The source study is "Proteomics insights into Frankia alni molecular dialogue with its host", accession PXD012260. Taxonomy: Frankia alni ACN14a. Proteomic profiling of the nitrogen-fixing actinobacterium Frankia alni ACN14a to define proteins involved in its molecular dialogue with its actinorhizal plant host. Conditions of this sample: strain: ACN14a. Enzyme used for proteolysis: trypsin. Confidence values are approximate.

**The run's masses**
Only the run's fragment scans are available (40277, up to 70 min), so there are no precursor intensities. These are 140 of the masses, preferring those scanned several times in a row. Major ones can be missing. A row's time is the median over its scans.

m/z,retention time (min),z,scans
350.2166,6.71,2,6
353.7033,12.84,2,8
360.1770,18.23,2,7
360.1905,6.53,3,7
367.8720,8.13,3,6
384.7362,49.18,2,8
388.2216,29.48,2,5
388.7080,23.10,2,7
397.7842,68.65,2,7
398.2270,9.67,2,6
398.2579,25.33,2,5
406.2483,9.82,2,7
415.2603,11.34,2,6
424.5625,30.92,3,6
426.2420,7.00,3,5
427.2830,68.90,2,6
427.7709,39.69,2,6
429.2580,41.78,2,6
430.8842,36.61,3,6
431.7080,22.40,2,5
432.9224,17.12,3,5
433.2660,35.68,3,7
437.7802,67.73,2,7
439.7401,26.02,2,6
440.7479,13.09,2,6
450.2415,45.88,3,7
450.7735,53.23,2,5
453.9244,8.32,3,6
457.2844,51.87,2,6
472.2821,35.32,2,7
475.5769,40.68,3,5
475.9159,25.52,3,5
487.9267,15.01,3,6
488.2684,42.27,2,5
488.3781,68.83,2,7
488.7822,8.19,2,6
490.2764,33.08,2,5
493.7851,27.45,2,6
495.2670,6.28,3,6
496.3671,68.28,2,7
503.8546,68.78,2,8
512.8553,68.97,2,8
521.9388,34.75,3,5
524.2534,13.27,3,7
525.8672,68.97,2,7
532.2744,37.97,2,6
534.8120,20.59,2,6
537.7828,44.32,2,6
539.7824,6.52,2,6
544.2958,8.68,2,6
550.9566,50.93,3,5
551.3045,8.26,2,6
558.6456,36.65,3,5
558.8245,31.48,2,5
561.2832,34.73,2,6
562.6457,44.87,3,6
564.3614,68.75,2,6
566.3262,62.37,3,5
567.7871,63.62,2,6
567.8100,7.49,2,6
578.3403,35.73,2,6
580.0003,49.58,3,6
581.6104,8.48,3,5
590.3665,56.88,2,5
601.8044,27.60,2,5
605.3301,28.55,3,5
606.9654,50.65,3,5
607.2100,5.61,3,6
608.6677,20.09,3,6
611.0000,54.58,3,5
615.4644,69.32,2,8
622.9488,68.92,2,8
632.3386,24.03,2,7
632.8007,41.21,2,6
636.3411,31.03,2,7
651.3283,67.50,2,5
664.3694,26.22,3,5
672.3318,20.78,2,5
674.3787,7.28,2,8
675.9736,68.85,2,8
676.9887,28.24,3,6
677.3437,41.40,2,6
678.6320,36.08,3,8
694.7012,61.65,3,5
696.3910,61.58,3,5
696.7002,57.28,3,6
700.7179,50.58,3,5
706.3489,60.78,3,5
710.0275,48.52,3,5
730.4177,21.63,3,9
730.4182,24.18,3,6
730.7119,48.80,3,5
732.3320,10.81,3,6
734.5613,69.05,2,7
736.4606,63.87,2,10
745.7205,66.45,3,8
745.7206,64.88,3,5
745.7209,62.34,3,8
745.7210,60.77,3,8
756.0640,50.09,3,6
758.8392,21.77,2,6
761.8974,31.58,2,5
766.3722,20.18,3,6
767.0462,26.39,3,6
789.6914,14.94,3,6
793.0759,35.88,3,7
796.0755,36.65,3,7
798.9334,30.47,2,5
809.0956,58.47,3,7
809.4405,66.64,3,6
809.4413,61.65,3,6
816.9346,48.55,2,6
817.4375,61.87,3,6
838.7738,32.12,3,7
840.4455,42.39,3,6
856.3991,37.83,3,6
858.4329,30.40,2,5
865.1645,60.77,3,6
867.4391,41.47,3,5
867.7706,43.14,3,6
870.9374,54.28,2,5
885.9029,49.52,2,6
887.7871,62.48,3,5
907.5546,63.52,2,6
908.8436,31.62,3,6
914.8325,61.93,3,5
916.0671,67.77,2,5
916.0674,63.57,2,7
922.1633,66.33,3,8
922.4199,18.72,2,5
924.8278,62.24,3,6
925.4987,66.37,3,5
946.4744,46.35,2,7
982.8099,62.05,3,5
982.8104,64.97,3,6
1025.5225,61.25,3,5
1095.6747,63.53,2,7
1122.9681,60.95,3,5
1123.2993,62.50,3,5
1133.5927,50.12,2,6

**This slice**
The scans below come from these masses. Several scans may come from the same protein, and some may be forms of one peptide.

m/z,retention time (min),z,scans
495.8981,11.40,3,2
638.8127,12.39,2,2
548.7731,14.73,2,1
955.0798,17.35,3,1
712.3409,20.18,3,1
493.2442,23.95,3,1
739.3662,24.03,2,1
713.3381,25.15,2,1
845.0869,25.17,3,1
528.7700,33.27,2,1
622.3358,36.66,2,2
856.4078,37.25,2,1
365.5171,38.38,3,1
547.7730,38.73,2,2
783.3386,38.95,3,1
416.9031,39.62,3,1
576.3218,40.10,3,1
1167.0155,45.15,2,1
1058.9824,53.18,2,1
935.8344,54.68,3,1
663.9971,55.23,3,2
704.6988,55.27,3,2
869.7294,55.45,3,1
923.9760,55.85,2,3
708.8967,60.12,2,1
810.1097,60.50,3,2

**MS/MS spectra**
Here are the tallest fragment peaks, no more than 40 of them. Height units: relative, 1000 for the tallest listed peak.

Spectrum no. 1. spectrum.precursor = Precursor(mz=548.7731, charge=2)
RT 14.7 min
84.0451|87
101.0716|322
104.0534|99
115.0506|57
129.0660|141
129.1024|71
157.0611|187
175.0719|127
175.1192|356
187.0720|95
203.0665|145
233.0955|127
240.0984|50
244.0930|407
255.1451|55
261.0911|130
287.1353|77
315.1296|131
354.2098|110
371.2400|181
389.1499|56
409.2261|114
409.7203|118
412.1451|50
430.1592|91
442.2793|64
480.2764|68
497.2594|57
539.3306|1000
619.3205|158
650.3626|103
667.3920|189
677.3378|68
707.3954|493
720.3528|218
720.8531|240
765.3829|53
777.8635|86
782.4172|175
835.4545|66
Potential peptides:
1) AGDADQPAPVR (99%)
Assignments:
84.0451|87 immonium Q-NH3
101.0716|322 a2
104.0534|99 ?
115.0506|57 ?
129.0660|141 b2
129.1024|71 ?
157.0611|187 ?
175.0719|127 ?
175.1192|356 y1
187.0720|95 internal DA
203.0665|145 ?
233.0955|127 ?
240.0984|50 ?
244.0930|407 b3
255.1451|55 ?
261.0911|130 ?
287.1353|77 a4
315.1296|131 b4
354.2098|110 y3-NH3
371.2400|181 y3
389.1499|56 ?
409.2261|114 ?
409.7203|118 ?
412.1451|50 b5-H2O
430.1592|91 b5
442.2793|64 y4
480.2764|68 ?
497.2594|57 ?
539.3306|1000 y5
619.3205|158 ?
650.3626|103 y6-NH3
667.3920|189 y6
677.3378|68 ?
707.3954|493 ?
720.3528|218 ?
720.8531|240 ?
765.3829|53 y7-NH3
777.8635|86 ?
782.4172|175 y7
835.4545|66 ?

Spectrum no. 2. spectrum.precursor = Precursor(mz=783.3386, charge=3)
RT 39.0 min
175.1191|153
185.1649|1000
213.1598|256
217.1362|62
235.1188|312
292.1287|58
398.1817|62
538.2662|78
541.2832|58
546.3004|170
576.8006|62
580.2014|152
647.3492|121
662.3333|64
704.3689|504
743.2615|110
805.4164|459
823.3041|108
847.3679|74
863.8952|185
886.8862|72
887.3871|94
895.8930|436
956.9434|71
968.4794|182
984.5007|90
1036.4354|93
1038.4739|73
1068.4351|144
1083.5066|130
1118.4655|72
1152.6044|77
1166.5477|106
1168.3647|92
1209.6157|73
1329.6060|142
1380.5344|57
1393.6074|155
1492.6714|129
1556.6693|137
Potential peptides:
1) LVDDDPHYYM(+15.99)DYTGTGNSLR (90%)
Assignments:
175.1191|153 y1
185.1649|1000 a2
213.1598|256 b2
217.1362|62 ?
235.1188|312 internal PH
292.1287|58 ?
398.1817|62 internal PHY
538.2662|78 ?
541.2832|58 ?
546.3004|170 y5
576.8006|62 ?
580.2014|152 ?
647.3492|121 y6
662.3333|64 ?
704.3689|504 y7
743.2615|110 ?
805.4164|459 y8
823.3041|108 internal PHYYM(+15.99)D
847.3679|74 y14(2+)
863.8952|185 y15-CH4SO(2+)
886.8862|72 y15-H2O(2+)
887.3871|94 y15-NH3(2+)
895.8930|436 y15(2+)
956.9434|71 ?
968.4794|182 y9
984.5007|90 ?
1036.4354|93 y18-CH4SO(2+)
1038.4739|73 ?
1068.4351|144 y18(2+)
1083.5066|130 y10
1118.4655|72 ?
1152.6044|77 ?
1166.5477|106 y11-CH4SO
1168.3647|92 ?
1209.6157|73 ?
1329.6060|142 y12-CH4SO
1380.5344|57 b11
1393.6074|155 y12
1492.6714|129 y13-CH4SO
1556.6693|137 y13

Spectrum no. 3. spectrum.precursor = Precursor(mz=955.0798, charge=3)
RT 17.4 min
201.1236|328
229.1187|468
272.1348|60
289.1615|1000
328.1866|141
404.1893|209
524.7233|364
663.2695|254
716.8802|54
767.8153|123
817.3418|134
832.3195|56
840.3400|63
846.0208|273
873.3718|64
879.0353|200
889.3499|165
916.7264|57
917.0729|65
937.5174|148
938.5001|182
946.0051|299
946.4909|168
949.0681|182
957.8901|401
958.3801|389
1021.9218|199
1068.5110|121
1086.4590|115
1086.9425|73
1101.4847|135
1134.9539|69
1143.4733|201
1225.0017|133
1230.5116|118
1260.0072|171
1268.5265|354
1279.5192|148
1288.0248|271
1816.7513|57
Potential peptides:
1) DLVSYNEKHNEANGEDNRDGSDDNR (99%)
Assignments:
201.1236|328 a2
229.1187|468 b2
272.1348|60 y2-NH3
289.1615|1000 y2
328.1866|141 b3
404.1893|209 y3
524.7233|364 y9(2+)
663.2695|254 y6
716.8802|54 ?
767.8153|123 y14(2+)
817.3418|134 ?
832.3195|56 y15(2+)
840.3400|63 ?
846.0208|273 y22(3+)
873.3718|64 ?
879.0353|200 y23(3+)
889.3499|165 y16(2+)
916.7264|57 y24(3+)
917.0729|65 ?
937.5174|148 ?
938.5001|182 ?
946.0051|299 ?
946.4909|168 ?
949.0681|182 prec-H2O(3+)
957.8901|401 y17(2+)
958.3801|389 ?
1021.9218|199 y18(2+)
1068.5110|121 b9-H2O
1086.4590|115 y19(2+)
1086.9425|73 ?
1101.4847|135 ?
1134.9539|69 y20-NH3(2+)
1143.4733|201 y20(2+)
1225.0017|133 y21(2+)
1230.5116|118 b22(2+)
1260.0072|171 y22-NH3(2+)
1268.5265|354 y22(2+)
1279.5192|148 b23-NH3(2+)
1288.0248|271 b23(2+)
1816.7513|57 ?

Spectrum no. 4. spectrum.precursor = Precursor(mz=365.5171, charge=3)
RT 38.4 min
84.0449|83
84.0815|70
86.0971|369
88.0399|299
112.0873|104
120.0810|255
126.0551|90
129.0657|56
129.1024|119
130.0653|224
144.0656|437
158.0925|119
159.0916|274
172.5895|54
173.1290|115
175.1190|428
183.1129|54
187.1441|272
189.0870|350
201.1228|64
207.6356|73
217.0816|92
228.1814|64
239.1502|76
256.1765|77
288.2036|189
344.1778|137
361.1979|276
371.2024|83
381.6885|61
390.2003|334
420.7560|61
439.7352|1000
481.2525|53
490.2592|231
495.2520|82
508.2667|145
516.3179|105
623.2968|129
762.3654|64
Potential peptides:
1) DTVRDFWR (99%)
Assignments:
84.0449|83 ?
84.0815|70 ?
86.0971|369 ?
88.0399|299 a1
112.0873|104 immonium R-NH3
120.0810|255 immonium F
126.0551|90 ?
129.0657|56 ?
129.1024|119 ?
130.0653|224 ?
144.0656|437 ?
158.0925|119 y1-NH3
159.0916|274 immonium W
172.5895|54 y2-NH3(2+)
173.1290|115 internal TV-CO
175.1190|428 y1
183.1129|54 internal TV-H2O
187.1441|272 ?
189.0870|350 a2
201.1228|64 internal TV
207.6356|73 ?
217.0816|92 b2
228.1814|64 internal VR-CO
239.1502|76 ?
256.1765|77 internal VR
288.2036|189 ?
344.1778|137 ?
361.1979|276 y2
371.2024|83 internal VRD
381.6885|61 y5-NH3(2+)
390.2003|334 y5(2+)
420.7560|61 ?
439.7352|1000 y6(2+)
481.2525|53 y7-H2O(2+)
490.2592|231 y7(2+)
495.2520|82 ?
508.2667|145 y3
516.3179|105 ?
623.2968|129 y4
762.3654|64 y5-NH3

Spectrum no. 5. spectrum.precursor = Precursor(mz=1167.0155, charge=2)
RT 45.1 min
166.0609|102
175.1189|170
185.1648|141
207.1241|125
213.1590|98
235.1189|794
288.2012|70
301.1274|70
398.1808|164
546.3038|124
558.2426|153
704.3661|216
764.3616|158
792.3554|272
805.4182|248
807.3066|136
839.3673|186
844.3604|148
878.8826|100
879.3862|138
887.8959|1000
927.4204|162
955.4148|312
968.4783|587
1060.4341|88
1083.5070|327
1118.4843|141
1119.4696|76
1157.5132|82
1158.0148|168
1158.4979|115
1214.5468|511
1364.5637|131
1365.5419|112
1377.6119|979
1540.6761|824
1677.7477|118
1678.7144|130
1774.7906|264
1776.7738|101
Potential peptides:
1) LVDDDPHYYMDYTGTGNSLR at M+1 (99%)
Assignments:
166.0609|102 ?
175.1189|170 y1
185.1648|141 a2
207.1241|125 internal PH-CO
213.1590|98 b2
235.1189|794 internal PH
288.2012|70 y2
301.1274|70 internal HY
398.1808|164 internal PHY
546.3038|124 y5
558.2426|153 b5
704.3661|216 y7
764.3616|158 a7
792.3554|272 b7
805.4182|248 y8
807.3066|136 ?
839.3673|186 y14(2+)
844.3604|148 ?
878.8826|100 y15-H2O(2+)
879.3862|138 y15-NH3(2+)
887.8959|1000 y15(2+)
927.4204|162 a8
955.4148|312 b8
968.4783|587 y9
1060.4341|88 y18(2+)
1083.5070|327 y10
1118.4843|141 b9
1119.4696|76 ?
1157.5132|82 prec-H2O(2+)
1158.0148|168 prec-NH3(2+)
1158.4979|115 ?
1214.5468|511 y11
1364.5637|131 b11
1365.5419|112 ?
1377.6119|979 y12
1540.6761|824 y13
1677.7477|118 y14
1678.7144|130 ?
1774.7906|264 y15
1776.7738|101 ?

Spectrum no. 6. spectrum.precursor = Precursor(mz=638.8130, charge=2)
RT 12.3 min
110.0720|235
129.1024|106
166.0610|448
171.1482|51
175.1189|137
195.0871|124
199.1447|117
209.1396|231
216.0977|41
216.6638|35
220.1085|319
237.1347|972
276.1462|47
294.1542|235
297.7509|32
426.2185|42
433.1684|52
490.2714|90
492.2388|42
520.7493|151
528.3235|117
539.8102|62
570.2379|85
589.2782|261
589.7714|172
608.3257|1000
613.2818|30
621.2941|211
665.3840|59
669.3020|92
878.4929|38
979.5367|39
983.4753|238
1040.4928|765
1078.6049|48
Potential peptides:
1) VHGPYDPAHGAR (90%)
Assignments:
110.0720|235 immonium H
129.1024|106 ?
166.0610|448 ?
171.1482|51 ?
175.1189|137 y1
195.0871|124 internal HG
199.1447|117 ?
209.1396|231 a2
216.0977|41 ?
216.6638|35 ?
220.1085|319 ?
237.1347|972 b2
276.1462|47 b3-H2O
294.1542|235 b3
297.7509|32 ?
426.2185|42 ?
433.1684|52 ?
490.2714|90 ?
492.2388|42 y9(2+)
520.7493|151 y10(2+)
528.3235|117 ?
539.8102|62 ?
570.2379|85 ?
589.2782|261 y11(2+)
589.7714|172 ?
608.3257|1000 y6
613.2818|30 ?
621.2941|211 ?
665.3840|59 ?
669.3020|92 b6
878.4929|38 ?
979.5367|39 ?
983.4753|238 y9
1040.4928|765 y10
1078.6049|48 ?

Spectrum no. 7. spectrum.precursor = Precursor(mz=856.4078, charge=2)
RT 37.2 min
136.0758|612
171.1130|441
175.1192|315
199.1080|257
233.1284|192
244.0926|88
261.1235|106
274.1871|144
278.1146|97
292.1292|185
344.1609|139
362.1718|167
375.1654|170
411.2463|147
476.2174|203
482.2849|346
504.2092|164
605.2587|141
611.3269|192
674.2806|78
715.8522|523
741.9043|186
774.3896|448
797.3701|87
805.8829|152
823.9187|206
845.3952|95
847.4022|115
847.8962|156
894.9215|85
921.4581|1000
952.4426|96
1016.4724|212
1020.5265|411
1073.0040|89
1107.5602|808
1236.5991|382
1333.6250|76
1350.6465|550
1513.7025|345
Potential peptides:
1) TPYNESVFYEAHVR (99%)
Assignments:
136.0758|612 immonium Y
171.1130|441 a2
175.1192|315 y1
199.1080|257 b2
233.1284|192 internal PY-CO
244.0926|88 internal NE
261.1235|106 internal PY
274.1871|144 y2
278.1146|97 internal YN
292.1292|185 ?
344.1609|139 b3-H2O
362.1718|167 b3
375.1654|170 internal PYN
411.2463|147 y3
476.2174|203 b4
482.2849|346 y4
504.2092|164 internal PYNE
605.2587|141 b5
611.3269|192 y5
674.2806|78 b6-H2O
715.8522|523 ?
741.9043|186 ?
774.3896|448 y6
797.3701|87 y13-NH3(2+)
805.8829|152 y13(2+)
823.9187|206 ?
845.3952|95 ?
847.4022|115 prec-H2O(2+)
847.8962|156 prec-NH3(2+)
894.9215|85 ?
921.4581|1000 y7
952.4426|96 ?
1016.4724|212 ?
1020.5265|411 y8
1073.0040|89 ?
1107.5602|808 y9
1236.5991|382 y10
1333.6250|76 y11-NH3
1350.6465|550 y11
1513.7025|345 y12

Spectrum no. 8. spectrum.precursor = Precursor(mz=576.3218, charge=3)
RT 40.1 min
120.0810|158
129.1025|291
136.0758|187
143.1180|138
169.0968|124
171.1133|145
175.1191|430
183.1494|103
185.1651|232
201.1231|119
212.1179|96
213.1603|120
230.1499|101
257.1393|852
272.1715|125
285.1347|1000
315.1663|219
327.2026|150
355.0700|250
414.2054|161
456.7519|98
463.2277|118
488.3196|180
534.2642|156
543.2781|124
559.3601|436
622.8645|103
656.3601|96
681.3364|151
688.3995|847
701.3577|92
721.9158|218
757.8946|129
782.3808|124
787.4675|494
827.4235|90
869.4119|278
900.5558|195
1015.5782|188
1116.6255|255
Potential peptides:
1) HFPTKTDLVEATLVR (99%)
Assignments:
120.0810|158 immonium F
129.1025|291 ?
136.0758|187 ?
143.1180|138 ?
169.0968|124 ?
171.1133|145 ?
175.1191|430 y1
183.1494|103 ?
185.1651|232 internal LV-CO
201.1231|119 ?
212.1179|96 ?
213.1603|120 internal LV
230.1499|101 internal TK
257.1393|852 a2
272.1715|125 ?
285.1347|1000 b2
315.1663|219 ?
327.2026|150 internal PTK
355.0700|250 ?
414.2054|161 b7(2+)
456.7519|98 ?
463.2277|118 ?
488.3196|180 y4
534.2642|156 ?
543.2781|124 internal PTKTD
559.3601|436 y5
622.8645|103 y11(2+)
656.3601|96 internal PTKTDL
681.3364|151 ?
688.3995|847 y6
701.3577|92 ?
721.9158|218 y13(2+)
757.8946|129 ?
782.3808|124 ?
787.4675|494 y7
827.4235|90 ?
869.4119|278 ?
900.5558|195 y8
1015.5782|188 y9
1116.6255|255 y10

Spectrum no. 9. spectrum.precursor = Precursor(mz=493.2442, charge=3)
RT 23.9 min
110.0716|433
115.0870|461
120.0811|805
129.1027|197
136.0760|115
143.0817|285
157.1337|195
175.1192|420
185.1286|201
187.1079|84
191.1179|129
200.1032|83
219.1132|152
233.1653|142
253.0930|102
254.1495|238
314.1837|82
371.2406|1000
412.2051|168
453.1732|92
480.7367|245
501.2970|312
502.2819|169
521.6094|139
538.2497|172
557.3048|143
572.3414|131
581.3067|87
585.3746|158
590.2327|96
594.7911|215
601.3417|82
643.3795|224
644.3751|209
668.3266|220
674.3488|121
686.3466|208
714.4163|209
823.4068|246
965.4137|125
Potential peptides:
1) AAFLDHHEADPVR (99%)
Assignments:
110.0716|433 immonium H
115.0870|461 a2
120.0811|805 immonium F
129.1027|197 ?
136.0760|115 ?
143.0817|285 b2
157.1337|195 ?
175.1192|420 y1
185.1286|201 ?
187.1079|84 ?
191.1179|129 internal AF-CO
200.1032|83 ?
219.1132|152 internal AF
233.1653|142 ?
253.0930|102 internal DH
254.1495|238 ?
314.1837|82 ?
371.2406|1000 y3
412.2051|168 y7(2+)
453.1732|92 internal HEAD
480.7367|245 y8(2+)
501.2970|312 ?
502.2819|169 ?
521.6094|139 ?
538.2497|172 y9(2+)
557.3048|143 y5
572.3414|131 ?
581.3067|87 ?
585.3746|158 ?
590.2327|96 ?
594.7911|215 y10(2+)
601.3417|82 ?
643.3795|224 ?
644.3751|209 ?
668.3266|220 y11(2+)
674.3488|121 ?
686.3466|208 y6
714.4163|209 ?
823.4068|246 y7
965.4137|125 ?

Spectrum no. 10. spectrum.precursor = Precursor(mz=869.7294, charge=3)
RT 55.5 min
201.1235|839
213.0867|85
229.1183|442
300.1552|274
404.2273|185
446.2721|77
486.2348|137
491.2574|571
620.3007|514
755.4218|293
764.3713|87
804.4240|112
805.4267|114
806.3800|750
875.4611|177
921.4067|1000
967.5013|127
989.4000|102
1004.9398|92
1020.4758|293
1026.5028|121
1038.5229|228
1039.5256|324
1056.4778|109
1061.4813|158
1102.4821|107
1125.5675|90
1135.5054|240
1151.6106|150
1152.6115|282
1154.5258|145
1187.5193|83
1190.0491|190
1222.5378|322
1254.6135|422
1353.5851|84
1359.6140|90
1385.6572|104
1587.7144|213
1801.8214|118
Potential peptides:
1) DIAWLRPDGTEMSDVDWESGTAR (99%)
Assignments:
201.1235|839 a2
213.0867|85 internal PD
229.1183|442 b2
300.1552|274 b3
404.2273|185 y4
446.2721|77 ?
486.2348|137 b4
491.2574|571 y5
620.3007|514 y6
755.4218|293 b6
764.3713|87 ?
804.4240|112 ?
805.4267|114 ?
806.3800|750 y7
875.4611|177 ?
921.4067|1000 y8
967.5013|127 b8
989.4000|102 ?
1004.9398|92 y18(2+)
1020.4758|293 y9
1026.5028|121 ?
1038.5229|228 ?
1039.5256|324 ?
1056.4778|109 ?
1061.4813|158 y19(2+)
1102.4821|107 b19(2+)
1125.5675|90 b10
1135.5054|240 y10
1151.6106|150 ?
1152.6115|282 ?
1154.5258|145 y20(2+)
1187.5193|83 ?
1190.0491|190 y21(2+)
1222.5378|322 y11
1254.6135|422 b11
1353.5851|84 y12
1359.6140|90 ?
1385.6572|104 b12
1587.7144|213 b14
1801.8214|118 b16

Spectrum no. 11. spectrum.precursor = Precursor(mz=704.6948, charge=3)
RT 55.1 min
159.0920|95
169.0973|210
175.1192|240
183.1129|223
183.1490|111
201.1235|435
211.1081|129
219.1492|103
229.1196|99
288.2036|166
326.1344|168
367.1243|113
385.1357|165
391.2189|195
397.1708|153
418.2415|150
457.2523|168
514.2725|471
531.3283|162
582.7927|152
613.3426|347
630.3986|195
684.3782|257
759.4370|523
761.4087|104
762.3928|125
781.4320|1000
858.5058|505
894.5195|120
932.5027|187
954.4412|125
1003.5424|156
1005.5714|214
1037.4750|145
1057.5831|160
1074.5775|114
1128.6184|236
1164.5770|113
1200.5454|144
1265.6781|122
Potential peptides:
1) EVDAFVWHAYLPAVGPGQR (99%)
Assignments:
159.0920|95 immonium W
169.0973|210 internal PA
175.1192|240 y1
183.1129|223 ?
183.1490|111 ?
201.1235|435 a2
211.1081|129 b2-H2O
219.1492|103 ?
229.1196|99 b2
288.2036|166 ?
326.1344|168 b3-H2O
367.1243|113 ?
385.1357|165 ?
391.2189|195 y8(2+)
397.1708|153 b4-H2O
418.2415|150 ?
457.2523|168 y4
514.2725|471 y5
531.3283|162 ?
582.7927|152 ?
613.3426|347 y6
630.3986|195 ?
684.3782|257 y7
759.4370|523 ?
761.4087|104 ?
762.3928|125 ?
781.4320|1000 y8
858.5058|505 ?
894.5195|120 y9
932.5027|187 ?
954.4412|125 ?
1003.5424|156 ?
1005.5714|214 ?
1037.4750|145 b9-H2O
1057.5831|160 y10
1074.5775|114 ?
1128.6184|236 y11
1164.5770|113 ?
1200.5454|144 b10-H2O
1265.6781|122 y12

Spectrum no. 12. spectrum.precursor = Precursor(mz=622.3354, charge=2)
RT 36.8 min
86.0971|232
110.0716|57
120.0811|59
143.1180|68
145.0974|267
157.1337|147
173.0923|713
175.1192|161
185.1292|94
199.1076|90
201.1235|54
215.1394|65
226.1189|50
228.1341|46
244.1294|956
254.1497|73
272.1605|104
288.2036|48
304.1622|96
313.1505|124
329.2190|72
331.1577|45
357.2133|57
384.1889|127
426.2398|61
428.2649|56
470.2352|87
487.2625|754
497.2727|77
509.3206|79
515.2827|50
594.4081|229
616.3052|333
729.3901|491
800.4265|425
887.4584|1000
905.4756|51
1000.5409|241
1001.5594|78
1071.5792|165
Potential peptides:
1) TAALSALEPAGSR (99%)
Assignments:
86.0971|232 immonium L/I
110.0716|57 ?
120.0811|59 ?
143.1180|68 ?
145.0974|267 a2
157.1337|147 internal AL-CO
173.0923|713 b2
175.1192|161 y1
185.1292|94 internal AL
199.1076|90 ?
201.1235|54 internal LS
215.1394|65 ?
226.1189|50 b3-H2O
228.1341|46 ?
244.1294|956 b3
254.1497|73 internal ALS-H2O
272.1605|104 internal ALS
288.2036|48 ?
304.1622|96 ?
313.1505|124 internal PAGS
329.2190|72 a4
331.1577|45 ?
357.2133|57 b4
384.1889|127 ?
426.2398|61 ?
428.2649|56 ?
470.2352|87 y5-NH3
487.2625|754 y5
497.2727|77 b6-H2O
509.3206|79 ?
515.2827|50 b6
594.4081|229 ?
616.3052|333 y6
729.3901|491 y7
800.4265|425 y8
887.4584|1000 y9
905.4756|51 ?
1000.5409|241 y10
1001.5594|78 ?
1071.5792|165 y11

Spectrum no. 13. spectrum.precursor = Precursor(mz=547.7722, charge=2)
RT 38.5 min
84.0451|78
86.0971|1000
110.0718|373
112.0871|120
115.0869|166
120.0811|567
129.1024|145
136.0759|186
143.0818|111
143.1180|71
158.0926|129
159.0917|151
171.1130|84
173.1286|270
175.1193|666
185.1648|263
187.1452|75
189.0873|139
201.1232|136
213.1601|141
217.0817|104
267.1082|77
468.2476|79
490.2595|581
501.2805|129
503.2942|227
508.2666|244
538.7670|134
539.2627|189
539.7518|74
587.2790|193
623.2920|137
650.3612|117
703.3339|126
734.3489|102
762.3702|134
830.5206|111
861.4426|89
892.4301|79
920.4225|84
Same neutral mass as scan 4, in a different charge state and at about the same time. Recurring here: that scan's b2, y1, y3, y4 and y7(2+).
Potential peptides:
1) DTVRDFWR (99%)
Assignments:
84.0451|78 ?
86.0971|1000 ?
110.0718|373 ?
112.0871|120 immonium R-NH3
115.0869|166 ?
120.0811|567 immonium F
129.1024|145 ?
136.0759|186 ?
143.0818|111 ?
143.1180|71 ?
158.0926|129 y1-NH3
159.0917|151 immonium W
171.1130|84 ?
173.1286|270 internal TV-CO
175.1193|666 y1
185.1648|263 ?
187.1452|75 ?
189.0873|139 a2
201.1232|136 internal TV
213.1601|141 ?
217.0817|104 b2
267.1082|77 ?
468.2476|79 ?
490.2595|581 y7(2+)
501.2805|129 ?
503.2942|227 ?
508.2666|244 y3
538.7670|134 prec-H2O(2+)
539.2627|189 prec-NH3(2+)
539.7518|74 ?
587.2790|193 b5
623.2920|137 y4
650.3612|117 ?
703.3339|126 ?
734.3489|102 b6
762.3702|134 y5-NH3
830.5206|111 ?
861.4426|89 y6-NH3
892.4301|79 a7
920.4225|84 b7

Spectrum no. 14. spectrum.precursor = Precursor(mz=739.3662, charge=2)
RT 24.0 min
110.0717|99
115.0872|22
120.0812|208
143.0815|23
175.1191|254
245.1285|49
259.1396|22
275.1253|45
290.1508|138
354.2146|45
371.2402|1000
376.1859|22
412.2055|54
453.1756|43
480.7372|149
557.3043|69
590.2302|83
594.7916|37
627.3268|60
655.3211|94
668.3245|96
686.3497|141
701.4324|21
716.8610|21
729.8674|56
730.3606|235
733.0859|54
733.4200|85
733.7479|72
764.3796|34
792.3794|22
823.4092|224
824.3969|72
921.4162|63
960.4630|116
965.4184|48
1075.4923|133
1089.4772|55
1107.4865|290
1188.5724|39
The same neutral mass as scan 9, in a different charge state and at about the same time. Recurring here: that scan's y3, y5, y6, y7, y7(2+), y8(2+), y10(2+) and y11(2+).
Potential peptides:
1) AAFLDHHEADPVR (99%)
Assignments:
110.0717|99 immonium H
115.0872|22 a2
120.0812|208 immonium F
143.0815|23 b2
175.1191|254 y1
245.1285|49 ?
259.1396|22 ?
275.1253|45 internal HH
290.1508|138 b3
354.2146|45 y3-NH3
371.2402|1000 y3
376.1859|22 internal FLD
412.2055|54 y7(2+)
453.1756|43 internal HEAD
480.7372|149 y8(2+)
557.3043|69 y5
590.2302|83 ?
594.7916|37 y10(2+)
627.3268|60 a6
655.3211|94 b6
668.3245|96 y11(2+)
686.3497|141 y6
701.4324|21 ?
716.8610|21 ?
729.8674|56 ?
730.3606|235 prec-H2O(2+)
733.0859|54 ?
733.4200|85 ?
733.7479|72 ?
764.3796|34 a7
792.3794|22 b7
823.4092|224 y7
824.3969|72 ?
921.4162|63 b8
960.4630|116 y8
965.4184|48 ?
1075.4923|133 y9
1089.4772|55 b10-H2O
1107.4865|290 b10
1188.5724|39 y10

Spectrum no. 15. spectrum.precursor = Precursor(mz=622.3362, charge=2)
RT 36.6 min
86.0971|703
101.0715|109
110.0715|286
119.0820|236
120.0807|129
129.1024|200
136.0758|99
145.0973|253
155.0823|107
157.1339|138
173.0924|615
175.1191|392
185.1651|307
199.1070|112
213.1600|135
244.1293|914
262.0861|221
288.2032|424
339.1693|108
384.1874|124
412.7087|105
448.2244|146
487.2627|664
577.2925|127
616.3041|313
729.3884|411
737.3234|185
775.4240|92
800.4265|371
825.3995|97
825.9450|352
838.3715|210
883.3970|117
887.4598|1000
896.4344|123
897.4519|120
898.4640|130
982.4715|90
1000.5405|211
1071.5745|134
Same precursor as scan 12 and at about the same time. Recurring here: scan 12's y1, y5, y6, y7, y8, y9, y10 and y11.
Potential peptides:
1) TAALSALEPAGSR (99%)
Assignments:
86.0971|703 immonium L/I
101.0715|109 ?
110.0715|286 ?
119.0820|236 ?
120.0807|129 ?
129.1024|200 ?
136.0758|99 ?
145.0973|253 a2
155.0823|107 b2-H2O
157.1339|138 ?
173.0924|615 b2
175.1191|392 y1
185.1651|307 ?
199.1070|112 ?
213.1600|135 ?
244.1293|914 b3
262.0861|221 ?
288.2032|424 ?
339.1693|108 ?
384.1874|124 ?
412.7087|105 ?
448.2244|146 ?
487.2627|664 y5
577.2925|127 ?
616.3041|313 y6
729.3884|411 y7
737.3234|185 ?
775.4240|92 ?
800.4265|371 y8
825.3995|97 ?
825.9450|352 ?
838.3715|210 ?
883.3970|117 ?
887.4598|1000 y9
896.4344|123 ?
897.4519|120 ?
898.4640|130 ?
982.4715|90 ?
1000.5405|211 y10
1071.5745|134 y11

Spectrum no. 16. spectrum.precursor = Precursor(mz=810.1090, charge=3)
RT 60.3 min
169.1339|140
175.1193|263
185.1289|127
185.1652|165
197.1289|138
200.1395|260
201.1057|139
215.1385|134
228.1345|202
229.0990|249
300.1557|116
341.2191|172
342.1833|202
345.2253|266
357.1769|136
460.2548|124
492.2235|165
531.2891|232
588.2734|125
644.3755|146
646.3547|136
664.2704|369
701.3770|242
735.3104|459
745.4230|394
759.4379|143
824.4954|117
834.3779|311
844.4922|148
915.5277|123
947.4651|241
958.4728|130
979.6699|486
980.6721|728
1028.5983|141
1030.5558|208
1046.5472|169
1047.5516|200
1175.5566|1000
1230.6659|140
Potential peptides:
1) NLLTTLLLSQGVPMLVAGDEMGR (90%)
Assignments:
169.1339|140 ?
175.1193|263 y1
185.1289|127 ?
185.1652|165 ?
197.1289|138 ?
200.1395|260 a2
201.1057|139 ?
215.1385|134 ?
228.1345|202 b2
229.0990|249 ?
300.1557|116 ?
341.2191|172 b3
342.1833|202 internal PML
345.2253|266 ?
357.1769|136 ?
460.2548|124 ?
492.2235|165 y4
531.2891|232 ?
588.2734|125 ?
644.3755|146 ?
646.3547|136 ?
664.2704|369 y6
701.3770|242 ?
735.3104|459 y7
745.4230|394 ?
759.4379|143 ?
824.4954|117 ?
834.3779|311 y8
844.4922|148 ?
915.5277|123 ?
947.4651|241 y9
958.4728|130 ?
979.6699|486 ?
980.6721|728 ?
1028.5983|141 ?
1030.5558|208 ?
1046.5472|169 ?
1047.5516|200 ?
1175.5566|1000 y11
1230.6659|140 ?

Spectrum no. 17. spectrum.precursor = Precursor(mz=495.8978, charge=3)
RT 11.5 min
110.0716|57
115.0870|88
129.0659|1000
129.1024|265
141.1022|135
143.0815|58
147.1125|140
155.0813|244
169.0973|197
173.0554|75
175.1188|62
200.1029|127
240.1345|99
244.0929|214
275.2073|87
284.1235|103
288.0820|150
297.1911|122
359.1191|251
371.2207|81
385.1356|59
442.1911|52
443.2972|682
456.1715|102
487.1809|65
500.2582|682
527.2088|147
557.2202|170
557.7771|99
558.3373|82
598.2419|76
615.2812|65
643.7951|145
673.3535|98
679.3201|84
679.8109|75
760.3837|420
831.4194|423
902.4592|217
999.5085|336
Potential peptides:
1) GAAGDDPAASDDPAKK (99%)
Assignments:
110.0716|57 ?
115.0870|88 internal AA-CO
129.0659|1000 b2
129.1024|265 y1-H2O
141.1022|135 internal PA-CO
143.0815|58 internal AA
147.1125|140 y1
155.0813|244 ?
169.0973|197 internal PA
173.0554|75 internal GD
175.1188|62 ?
200.1029|127 b3
240.1345|99 internal PAA
244.0929|214 internal AGD
275.2073|87 y2
284.1235|103 internal DPA
288.0820|150 internal GDD
297.1911|122 internal PAK
359.1191|251 internal AGDD
371.2207|81 ?
385.1356|59 internal GDDP
442.1911|52 internal PAASD
443.2972|682 y4
456.1715|102 ?
487.1809|65 b6
500.2582|682 y10(2+)
527.2088|147 ?
557.2202|170 internal PAASDD
557.7771|99 y11(2+)
558.3373|82 ?
598.2419|76 ?
615.2812|65 y12(2+)
643.7951|145 y13(2+)
673.3535|98 y6
679.3201|84 y14(2+)
679.8109|75 ?
760.3837|420 y7
831.4194|423 y8
902.4592|217 y9
999.5085|336 y10

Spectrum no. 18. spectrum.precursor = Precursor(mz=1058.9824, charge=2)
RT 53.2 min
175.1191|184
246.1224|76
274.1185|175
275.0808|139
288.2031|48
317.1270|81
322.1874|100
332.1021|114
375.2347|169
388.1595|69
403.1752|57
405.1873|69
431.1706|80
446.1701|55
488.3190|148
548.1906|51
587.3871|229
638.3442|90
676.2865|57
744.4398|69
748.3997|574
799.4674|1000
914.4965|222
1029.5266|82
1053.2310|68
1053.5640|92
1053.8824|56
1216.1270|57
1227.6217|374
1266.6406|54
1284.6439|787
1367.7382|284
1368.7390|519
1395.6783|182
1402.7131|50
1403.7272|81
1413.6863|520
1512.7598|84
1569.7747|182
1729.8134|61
Potential peptides:
1) SWNC(+57.02)GVEGPTDDPDVLSLR (99%)
Assignments:
175.1191|184 y1
246.1224|76 a2
274.1185|175 b2
275.0808|139 internal NC(+57.02)
288.2031|48 y2
317.1270|81 internal C(+57.02)GV
322.1874|100 ?
332.1021|114 internal NC(+57.02)G
375.2347|169 y3
388.1595|69 b3
403.1752|57 ?
405.1873|69 ?
431.1706|80 internal NC(+57.02)GV
446.1701|55 internal C(+57.02)GVE
488.3190|148 y4
548.1906|51 b4
587.3871|229 y5
638.3442|90 ?
676.2865|57 ?
744.4398|69 ?
748.3997|574 ?
799.4674|1000 y7
914.4965|222 y8
1029.5266|82 y9
1053.2310|68 ?
1053.5640|92 ?
1053.8824|56 ?
1216.1270|57 ?
1227.6217|374 y11
1266.6406|54 y12-H2O
1284.6439|787 y12
1367.7382|284 ?
1368.7390|519 ?
1395.6783|182 y13-H2O
1402.7131|50 ?
1403.7272|81 ?
1413.6863|520 y13
1512.7598|84 y14
1569.7747|182 y15
1729.8134|61 y16

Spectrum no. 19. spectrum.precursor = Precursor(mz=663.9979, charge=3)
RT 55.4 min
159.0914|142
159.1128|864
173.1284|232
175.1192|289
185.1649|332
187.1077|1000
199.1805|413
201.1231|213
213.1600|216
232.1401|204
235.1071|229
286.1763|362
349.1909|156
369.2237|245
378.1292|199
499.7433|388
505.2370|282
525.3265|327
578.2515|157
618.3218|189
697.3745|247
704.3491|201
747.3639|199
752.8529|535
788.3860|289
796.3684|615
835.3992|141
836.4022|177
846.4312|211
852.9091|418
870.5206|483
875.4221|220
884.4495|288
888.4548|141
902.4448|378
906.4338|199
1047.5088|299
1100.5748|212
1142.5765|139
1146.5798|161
Potential peptides:
1) SVVISPFFDWN(+0.98)GDRPPR (98%)
Assignments:
159.0914|142 immonium W
159.1128|864 a2
173.1284|232 internal IS-CO
175.1192|289 y1
185.1649|332 internal VI-CO
187.1077|1000 b2
199.1805|413 ?
201.1231|213 internal IS
213.1600|216 internal VI
232.1401|204 ?
235.1071|229 ?
286.1763|362 b3
349.1909|156 y6(2+)
369.2237|245 y3
378.1292|199 ?
499.7433|388 y8(2+)
505.2370|282 ?
525.3265|327 y4
578.2515|157 ?
618.3218|189 ?
697.3745|247 y6
704.3491|201 ?
747.3639|199 ?
752.8529|535 y12(2+)
788.3860|289 ?
796.3684|615 y13(2+)
835.3992|141 ?
836.4022|177 ?
846.4312|211 ?
852.9091|418 y14(2+)
870.5206|483 ?
875.4221|220 ?
884.4495|288 ?
888.4548|141 ?
902.4448|378 y15(2+)
906.4338|199 ?
1047.5088|299 ?
1100.5748|212 ?
1142.5765|139 ?
1146.5798|161 ?

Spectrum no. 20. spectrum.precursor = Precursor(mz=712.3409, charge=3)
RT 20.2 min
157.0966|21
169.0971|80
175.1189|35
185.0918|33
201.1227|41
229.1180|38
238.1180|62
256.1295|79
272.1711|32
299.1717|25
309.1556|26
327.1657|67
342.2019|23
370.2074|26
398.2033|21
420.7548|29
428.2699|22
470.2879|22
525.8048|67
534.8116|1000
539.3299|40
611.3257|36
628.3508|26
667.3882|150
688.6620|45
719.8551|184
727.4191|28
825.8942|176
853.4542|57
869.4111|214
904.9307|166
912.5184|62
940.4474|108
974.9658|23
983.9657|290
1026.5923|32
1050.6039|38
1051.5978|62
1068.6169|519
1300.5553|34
Against scan 1, the neutral mass is about 1038.47 Da heavier. Recurring here: scan 1's y1, y5 and y6.
Potential peptides:
1) APSAASPDGERAGDADQPAPVR (90%)
Assignments:
157.0966|21 internal PS-CO
169.0971|80 b2
175.1189|35 y1
185.0918|33 internal PS
201.1227|41 ?
229.1180|38 ?
238.1180|62 b3-H2O
256.1295|79 b3
272.1711|32 ?
299.1717|25 a4
309.1556|26 b4-H2O
327.1657|67 b4
342.2019|23 ?
370.2074|26 a5
398.2033|21 b5
420.7548|29 ?
428.2699|22 ?
470.2879|22 ?
525.8048|67 ?
534.8116|1000 ?
539.3299|40 y5
611.3257|36 ?
628.3508|26 ?
667.3882|150 y6
688.6620|45 y21(3+)
719.8551|184 y14(2+)
727.4191|28 ?
825.8942|176 y16(2+)
853.4542|57 y8
869.4111|214 y17(2+)
904.9307|166 y18(2+)
912.5184|62 ?
940.4474|108 y19(2+)
974.9658|23 y20-H2O(2+)
983.9657|290 y20(2+)
1026.5923|32 ?
1050.6039|38 ?
1051.5978|62 ?
1068.6169|519 ?
1300.5553|34 ?

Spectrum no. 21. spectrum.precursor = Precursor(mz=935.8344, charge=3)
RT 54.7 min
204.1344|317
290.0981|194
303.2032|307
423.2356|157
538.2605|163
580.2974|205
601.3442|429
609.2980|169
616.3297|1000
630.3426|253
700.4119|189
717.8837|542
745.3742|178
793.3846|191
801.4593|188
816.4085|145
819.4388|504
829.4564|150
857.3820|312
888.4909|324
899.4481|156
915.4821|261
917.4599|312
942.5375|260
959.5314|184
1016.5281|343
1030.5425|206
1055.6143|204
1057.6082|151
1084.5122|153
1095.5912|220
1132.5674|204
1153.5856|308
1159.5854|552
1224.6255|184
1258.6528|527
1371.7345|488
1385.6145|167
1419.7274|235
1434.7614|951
Potential peptides:
1) KSTAEIDATLEVIPLAHTALDPTDVGK (99%)
Assignments:
204.1344|317 y2
290.0981|194 ?
303.2032|307 y3
423.2356|157 internal LAHT
538.2605|163 ?
580.2974|205 b11(2+)
601.3442|429 ?
609.2980|169 ?
616.3297|1000 y6
630.3426|253 b6
700.4119|189 ?
717.8837|542 y14(2+)
745.3742|178 b7
793.3846|191 ?
801.4593|188 ?
816.4085|145 b8
819.4388|504 ?
829.4564|150 ?
857.3820|312 ?
888.4909|324 ?
899.4481|156 b9-H2O
915.4821|261 y9
917.4599|312 b9
942.5375|260 ?
959.5314|184 ?
1016.5281|343 y10
1030.5425|206 b10
1055.6143|204 ?
1057.6082|151 ?
1084.5122|153 ?
1095.5912|220 b21(2+)
1132.5674|204 ?
1153.5856|308 y11
1159.5854|552 b11
1224.6255|184 y12
1258.6528|527 b12
1371.7345|488 b13
1385.6145|167 ?
1419.7274|235 ?
1434.7614|951 y14

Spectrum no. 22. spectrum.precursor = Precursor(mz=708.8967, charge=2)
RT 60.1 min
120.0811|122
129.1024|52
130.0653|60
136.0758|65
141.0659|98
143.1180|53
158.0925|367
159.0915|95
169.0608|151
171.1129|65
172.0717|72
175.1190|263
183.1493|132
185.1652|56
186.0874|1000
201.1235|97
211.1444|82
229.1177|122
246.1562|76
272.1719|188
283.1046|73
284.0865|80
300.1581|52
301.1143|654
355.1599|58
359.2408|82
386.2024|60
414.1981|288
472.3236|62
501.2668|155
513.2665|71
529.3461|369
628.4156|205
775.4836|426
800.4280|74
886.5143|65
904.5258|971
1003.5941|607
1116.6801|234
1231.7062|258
Potential peptides:
1) NADLVEFVGLLAR (99%)
Assignments:
120.0811|122 immonium F
129.1024|52 ?
130.0653|60 ?
136.0758|65 ?
141.0659|98 ?
143.1180|53 internal GL-CO
158.0925|367 a2
159.0915|95 ?
169.0608|151 b2-NH3
171.1129|65 internal GL
172.0717|72 ?
175.1190|263 y1
183.1493|132 ?
185.1652|56 ?
186.0874|1000 b2
201.1235|97 internal DL-CO
211.1444|82 ?
229.1177|122 internal DL
246.1562|76 y2
272.1719|188 ?
283.1046|73 b3-H2O
284.0865|80 b3-NH3
300.1581|52 internal ADL
301.1143|654 b3
355.1599|58 ?
359.2408|82 y3
386.2024|60 a4
414.1981|288 b4
472.3236|62 y4
501.2668|155 ?
513.2665|71 b5
529.3461|369 y5
628.4156|205 y6
775.4836|426 y7
800.4280|74 ?
886.5143|65 y8-H2O
904.5258|971 y8
1003.5941|607 y9
1116.6801|234 y10
1231.7062|258 y11

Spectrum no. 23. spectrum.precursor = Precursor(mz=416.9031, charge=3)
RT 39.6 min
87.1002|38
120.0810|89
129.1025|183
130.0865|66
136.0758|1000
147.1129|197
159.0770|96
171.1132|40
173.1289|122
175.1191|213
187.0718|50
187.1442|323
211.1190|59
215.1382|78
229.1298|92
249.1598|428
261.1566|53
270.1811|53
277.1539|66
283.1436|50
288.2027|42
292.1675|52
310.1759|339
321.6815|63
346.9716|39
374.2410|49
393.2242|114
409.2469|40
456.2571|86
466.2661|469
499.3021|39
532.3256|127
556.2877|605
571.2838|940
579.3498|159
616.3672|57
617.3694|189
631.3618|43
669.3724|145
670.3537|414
Potential peptides:
1) ARLDDVIGVYK (99%)
Assignments:
87.1002|38 ?
120.0810|89 ?
129.1025|183 y1-H2O
130.0865|66 y1-NH3
136.0758|1000 immonium Y
147.1129|197 y1
159.0770|96 ?
171.1132|40 internal IG
173.1289|122 ?
175.1191|213 ?
187.0718|50 ?
187.1442|323 ?
211.1190|59 b2-NH3
215.1382|78 ?
229.1298|92 ?
249.1598|428 ?
261.1566|53 ?
270.1811|53 internal VIG
277.1539|66 ?
283.1436|50 ?
288.2027|42 ?
292.1675|52 y2-H2O
310.1759|339 y2
321.6815|63 ?
346.9716|39 ?
374.2410|49 ?
393.2242|114 y10(3+)
409.2469|40 y3
456.2571|86 b4
466.2661|469 y4
499.3021|39 ?
532.3256|127 ?
556.2877|605 ?
571.2838|940 b5
579.3498|159 y5
616.3672|57 ?
617.3694|189 ?
631.3618|43 ?
669.3724|145 ?
670.3537|414 b6

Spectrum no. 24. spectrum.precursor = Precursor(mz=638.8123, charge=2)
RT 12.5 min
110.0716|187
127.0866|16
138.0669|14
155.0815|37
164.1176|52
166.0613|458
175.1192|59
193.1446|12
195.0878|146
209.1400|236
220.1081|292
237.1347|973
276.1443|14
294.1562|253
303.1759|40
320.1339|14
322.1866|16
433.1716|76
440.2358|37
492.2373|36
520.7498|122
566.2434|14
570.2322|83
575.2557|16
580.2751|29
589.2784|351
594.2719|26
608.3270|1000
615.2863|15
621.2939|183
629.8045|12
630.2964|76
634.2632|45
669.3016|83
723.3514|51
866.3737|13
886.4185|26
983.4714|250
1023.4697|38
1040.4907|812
Same precursor as scan 6 and at about the same time. The peaks in common include that scan's b6, y1, y6, y9, y9(2+), y10, y10(2+) and y11(2+).
Potential peptides:
1) VHGPYDPAHGAR (99%)
Assignments:
110.0716|187 immonium H
127.0866|16 internal GP-CO
138.0669|14 ?
155.0815|37 internal GP
164.1176|52 ?
166.0613|458 ?
175.1192|59 y1
193.1446|12 ?
195.0878|146 internal HG
209.1400|236 a2
220.1081|292 ?
237.1347|973 b2
276.1443|14 b3-H2O
294.1562|253 b3
303.1759|40 y3
320.1339|14 ?
322.1866|16 ?
433.1716|76 internal GPYD
440.2358|37 y4
492.2373|36 y9(2+)
520.7498|122 y10(2+)
566.2434|14 ?
570.2322|83 ?
575.2557|16 ?
580.2751|29 y11-H2O(2+)
589.2784|351 y11(2+)
594.2719|26 ?
608.3270|1000 y6
615.2863|15 ?
621.2939|183 ?
629.8045|12 prec-H2O(2+)
630.2964|76 prec-NH3(2+)
634.2632|45 ?
669.3016|83 b6
723.3514|51 y7
866.3737|13 ?
886.4185|26 y8
983.4714|250 y9
1023.4697|38 y10-NH3
1040.4907|812 y10

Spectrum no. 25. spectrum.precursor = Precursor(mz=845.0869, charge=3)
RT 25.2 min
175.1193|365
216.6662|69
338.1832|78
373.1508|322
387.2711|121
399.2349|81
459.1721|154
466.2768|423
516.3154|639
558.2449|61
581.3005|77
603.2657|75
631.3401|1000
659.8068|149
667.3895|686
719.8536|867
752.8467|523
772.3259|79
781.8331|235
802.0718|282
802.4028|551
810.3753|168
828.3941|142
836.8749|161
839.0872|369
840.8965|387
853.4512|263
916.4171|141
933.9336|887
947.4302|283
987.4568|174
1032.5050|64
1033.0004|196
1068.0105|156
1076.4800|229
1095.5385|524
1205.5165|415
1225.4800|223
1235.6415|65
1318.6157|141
Compared with scan 20, the neutral mass is about 398.24 Da heavier. The peaks in common include that scan's y1, y6, y8 and y14(2+).
Potential peptides:
1) ELRAPSAASPDGERAGDADQPAPVR (90%)
Assignments:
175.1193|365 y1
216.6662|69 ?
338.1832|78 ?
373.1508|322 ?
387.2711|121 ?
399.2349|81 b3
459.1721|154 ?
466.2768|423 ?
516.3154|639 ?
558.2449|61 ?
581.3005|77 ?
603.2657|75 ?
631.3401|1000 ?
659.8068|149 ?
667.3895|686 y6
719.8536|867 y14(2+)
752.8467|523 ?
772.3259|79 ?
781.8331|235 ?
802.0718|282 y24(3+)
802.4028|551 y24(3+)+i
810.3753|168 ?
828.3941|142 ?
836.8749|161 ?
839.0872|369 prec-H2O(3+)
840.8965|387 b17(2+)
853.4512|263 y8
916.4171|141 ?
933.9336|887 b19(2+)
947.4302|283 ?
987.4568|174 ?
1032.5050|64 ?
1033.0004|196 ?
1068.0105|156 y22(2+)
1076.4800|229 ?
1095.5385|524 b11
1205.5165|415 ?
1225.4800|223 ?
1235.6415|65 ?
1318.6157|141 ?
Probably co-isolated: ADWIEEHNDDYRK/2 at m/z 845.88, with 373.1508 (b3), 466.2768 (y3), 581.3005 (y4), 810.3753 (y6), 947.4302 (y7), 1076.4800 (y8), 1205.5165 (y9), 1225.4800 (b10)

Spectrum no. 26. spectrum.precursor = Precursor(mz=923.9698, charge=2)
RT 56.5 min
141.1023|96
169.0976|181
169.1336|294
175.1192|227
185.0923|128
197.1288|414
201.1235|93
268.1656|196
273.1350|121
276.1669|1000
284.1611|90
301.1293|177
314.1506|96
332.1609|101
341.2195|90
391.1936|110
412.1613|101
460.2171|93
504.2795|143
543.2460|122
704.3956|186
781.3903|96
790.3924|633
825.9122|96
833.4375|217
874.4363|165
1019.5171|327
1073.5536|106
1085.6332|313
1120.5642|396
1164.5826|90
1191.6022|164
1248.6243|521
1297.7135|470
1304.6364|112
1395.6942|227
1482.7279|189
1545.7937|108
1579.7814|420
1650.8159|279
Potential peptides:
1) VPAPSFGATWETVIDTR (99%)
Assignments:
141.1023|96 internal PA-CO
169.0976|181 internal PA
169.1336|294 a2
175.1192|227 y1
185.0923|128 internal PS
197.1288|414 b2
201.1235|93 internal TV
268.1656|196 b3
273.1350|121 ?
276.1669|1000 y2
284.1611|90 ?
301.1293|177 ?
314.1506|96 internal PSF-H2O
332.1609|101 internal PSF
341.2195|90 ?
391.1936|110 y3
412.1613|101 ?
460.2171|93 internal PSFGA
504.2795|143 y4
543.2460|122 ?
704.3956|186 y6
781.3903|96 y14-H2O(2+)
790.3924|633 y14(2+)
825.9122|96 y15(2+)
833.4375|217 y7
874.4363|165 y16(2+)
1019.5171|327 y8
1073.5536|106 ?
1085.6332|313 ?
1120.5642|396 y9
1164.5826|90 ?
1191.6022|164 y10
1248.6243|521 y11
1297.7135|470 ?
1304.6364|112 ?
1395.6942|227 y12
1482.7279|189 y13
1545.7937|108 ?
1579.7814|420 y14
1650.8159|279 y15

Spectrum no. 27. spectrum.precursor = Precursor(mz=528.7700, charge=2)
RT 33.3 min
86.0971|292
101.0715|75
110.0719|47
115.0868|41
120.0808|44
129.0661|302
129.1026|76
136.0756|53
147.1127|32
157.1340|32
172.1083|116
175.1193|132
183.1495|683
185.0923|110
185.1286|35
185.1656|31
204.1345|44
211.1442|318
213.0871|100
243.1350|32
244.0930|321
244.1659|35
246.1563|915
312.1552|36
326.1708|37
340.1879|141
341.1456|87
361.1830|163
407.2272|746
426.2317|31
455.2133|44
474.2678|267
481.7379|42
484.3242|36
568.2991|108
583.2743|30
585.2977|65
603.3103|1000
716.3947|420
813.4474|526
Potential peptides:
1) AGDPIEIDAR (99%)
Assignments:
86.0971|292 immonium L/I
101.0715|75 a2
110.0719|47 ?
115.0868|41 ?
120.0808|44 ?
129.0661|302 b2
129.1026|76 ?
136.0756|53 ?
147.1127|32 ?
157.1340|32 ?
172.1083|116 ?
175.1193|132 y1
183.1495|683 internal PI-CO
185.0923|110 internal DP-CO
185.1286|35 ?
185.1656|31 ?
204.1345|44 ?
211.1442|318 internal PI
213.0871|100 internal DP
243.1350|32 internal IE
244.0930|321 b3
244.1659|35 ?
246.1563|915 y2
312.1552|36 ?
326.1708|37 internal DPI
340.1879|141 internal PIE
341.1456|87 b4
361.1830|163 y3
407.2272|746 y7(2+)
426.2317|31 ?
455.2133|44 internal DPIE
474.2678|267 y4
481.7379|42 ?
484.3242|36 ?
568.2991|108 internal PIEID
583.2743|30 b6
585.2977|65 y5-H2O
603.3103|1000 y5
716.3947|420 y6
813.4474|526 y7

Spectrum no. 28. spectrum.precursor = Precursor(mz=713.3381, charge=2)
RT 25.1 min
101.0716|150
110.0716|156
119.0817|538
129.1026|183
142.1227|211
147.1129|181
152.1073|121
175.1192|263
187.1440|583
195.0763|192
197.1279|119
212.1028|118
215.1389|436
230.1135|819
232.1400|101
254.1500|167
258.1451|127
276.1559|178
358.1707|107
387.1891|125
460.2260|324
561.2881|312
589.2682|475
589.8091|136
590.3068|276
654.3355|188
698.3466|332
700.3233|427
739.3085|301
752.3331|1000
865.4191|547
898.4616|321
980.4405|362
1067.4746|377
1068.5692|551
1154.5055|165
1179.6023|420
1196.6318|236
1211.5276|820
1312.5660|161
Potential peptides:
1) LTGSSDLYENNGR (90%)
Assignments:
101.0716|150 ?
110.0716|156 ?
119.0817|538 ?
129.1026|183 ?
142.1227|211 ?
147.1129|181 ?
152.1073|121 ?
175.1192|263 y1
187.1440|583 a2
195.0763|192 ?
197.1279|119 b2-H2O
212.1028|118 ?
215.1389|436 b2
230.1135|819 ?
232.1400|101 y2
254.1500|167 b3-H2O
258.1451|127 ?
276.1559|178 ?
358.1707|107 ?
387.1891|125 ?
460.2260|324 y4
561.2881|312 ?
589.2682|475 y5
589.8091|136 ?
590.3068|276 ?
654.3355|188 ?
698.3466|332 ?
700.3233|427 ?
739.3085|301 ?
752.3331|1000 y6
865.4191|547 y7
898.4616|321 ?
980.4405|362 y8
1067.4746|377 y9
1068.5692|551 ?
1154.5055|165 y10
1179.6023|420 ?
1196.6318|236 ?
1211.5276|820 y11
1312.5660|161 y12
Probably co-isolated: TQQGLSLHGVEEK/2 at m/z 713.37, with 147.1129 (y1), 230.1135 (b2), 276.1559 (y2), 358.1707 (b3), 561.2881 (y5), 698.3466 (y6), 898.4616 (y8), 1068.5692 (y10), 1196.6318 (y11)

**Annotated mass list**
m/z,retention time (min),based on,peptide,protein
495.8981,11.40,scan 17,GAAGDDPAASDDPAKK,iam
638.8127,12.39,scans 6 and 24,VHGPYDPAHGAR,iam
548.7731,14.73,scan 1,AGDADQPAPVR,Acetyltransferase (Q0RNR6)
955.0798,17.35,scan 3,DLVSYNEKHNEANGEDNRDGSDDNR,iam
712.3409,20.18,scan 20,APSAASPDGERAGDADQPAPVR,Acetyltransferase (Q0RNR6)
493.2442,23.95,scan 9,AAFLDHHEADPVR,Acetyltransferase (Q0RNR6)
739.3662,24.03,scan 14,AAFLDHHEADPVR,Acetyltransferase (Q0RNR6)
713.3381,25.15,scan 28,LTGSSDLYENNGR,iam
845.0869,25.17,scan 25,ELRAPSAASPDGERAGDADQPAPVR,Acetyltransferase (Q0RNR6)
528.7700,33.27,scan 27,AGDPIEIDAR,iam
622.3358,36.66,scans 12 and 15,TAALSALEPAGSR,Acetyltransferase (Q0RNR6)
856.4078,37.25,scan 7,TPYNESVFYEAHVR,iam
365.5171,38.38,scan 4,DTVRDFWR,iam
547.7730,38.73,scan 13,DTVRDFWR,iam
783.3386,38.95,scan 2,LVDDDPHYYM(+15.99)DYTGTGNSLR,iam
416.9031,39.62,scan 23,ARLDDVIGVYK,Acetyltransferase (Q0RNR6)
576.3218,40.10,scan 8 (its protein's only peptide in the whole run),HFPTKTDLVEATLVR,Transcriptional regulator (Q0RLP1) (rests on one peptide)
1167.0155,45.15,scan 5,LVDDDPHYYMDYTGTGNSLR at M+1,iam
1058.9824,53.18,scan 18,SWNC(+57.02)GVEGPTDDPDVLSLR,iam
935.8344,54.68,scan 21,KSTAEIDATLEVIPLAHTALDPTDVGK,iam
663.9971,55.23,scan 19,SVVISPFFDWN(+0.98)GDRPPR,iam
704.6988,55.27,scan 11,EVDAFVWHAYLPAVGPGQR,iam
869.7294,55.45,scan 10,DIAWLRPDGTEMSDVDWESGTAR,iam
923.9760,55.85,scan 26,VPAPSFGATWETVIDTR,iam
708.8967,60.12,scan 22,NADLVEFVGLLAR,iam
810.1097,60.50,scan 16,NLLTTLLLSQGVPMLVAGDEMGR,iam

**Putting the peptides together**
- Scans 1, 9, 12, 14, 15, 20, 23 and 25: 6 peptides of Acetyltransferase (FRAAL2171, Q0RNR6). These scans cover residues 11-34, 135-147 and 179-203 of its 203 residues.
- Scans 2, 3, 4, 5, 6, 7, 10, 11, 13, 16, 17, 18, 19, 21, 22, 24, 26, 27 and 28: 16 peptides of Isoamylase (iam, Q0RNW9). These scans cover residues 77-95, 100-111, 159-189, 322-341, 433-440, 453-465, 484-527, 533-555, 581-593, 621-659, 700-743 and 747-756 of its 765 residues.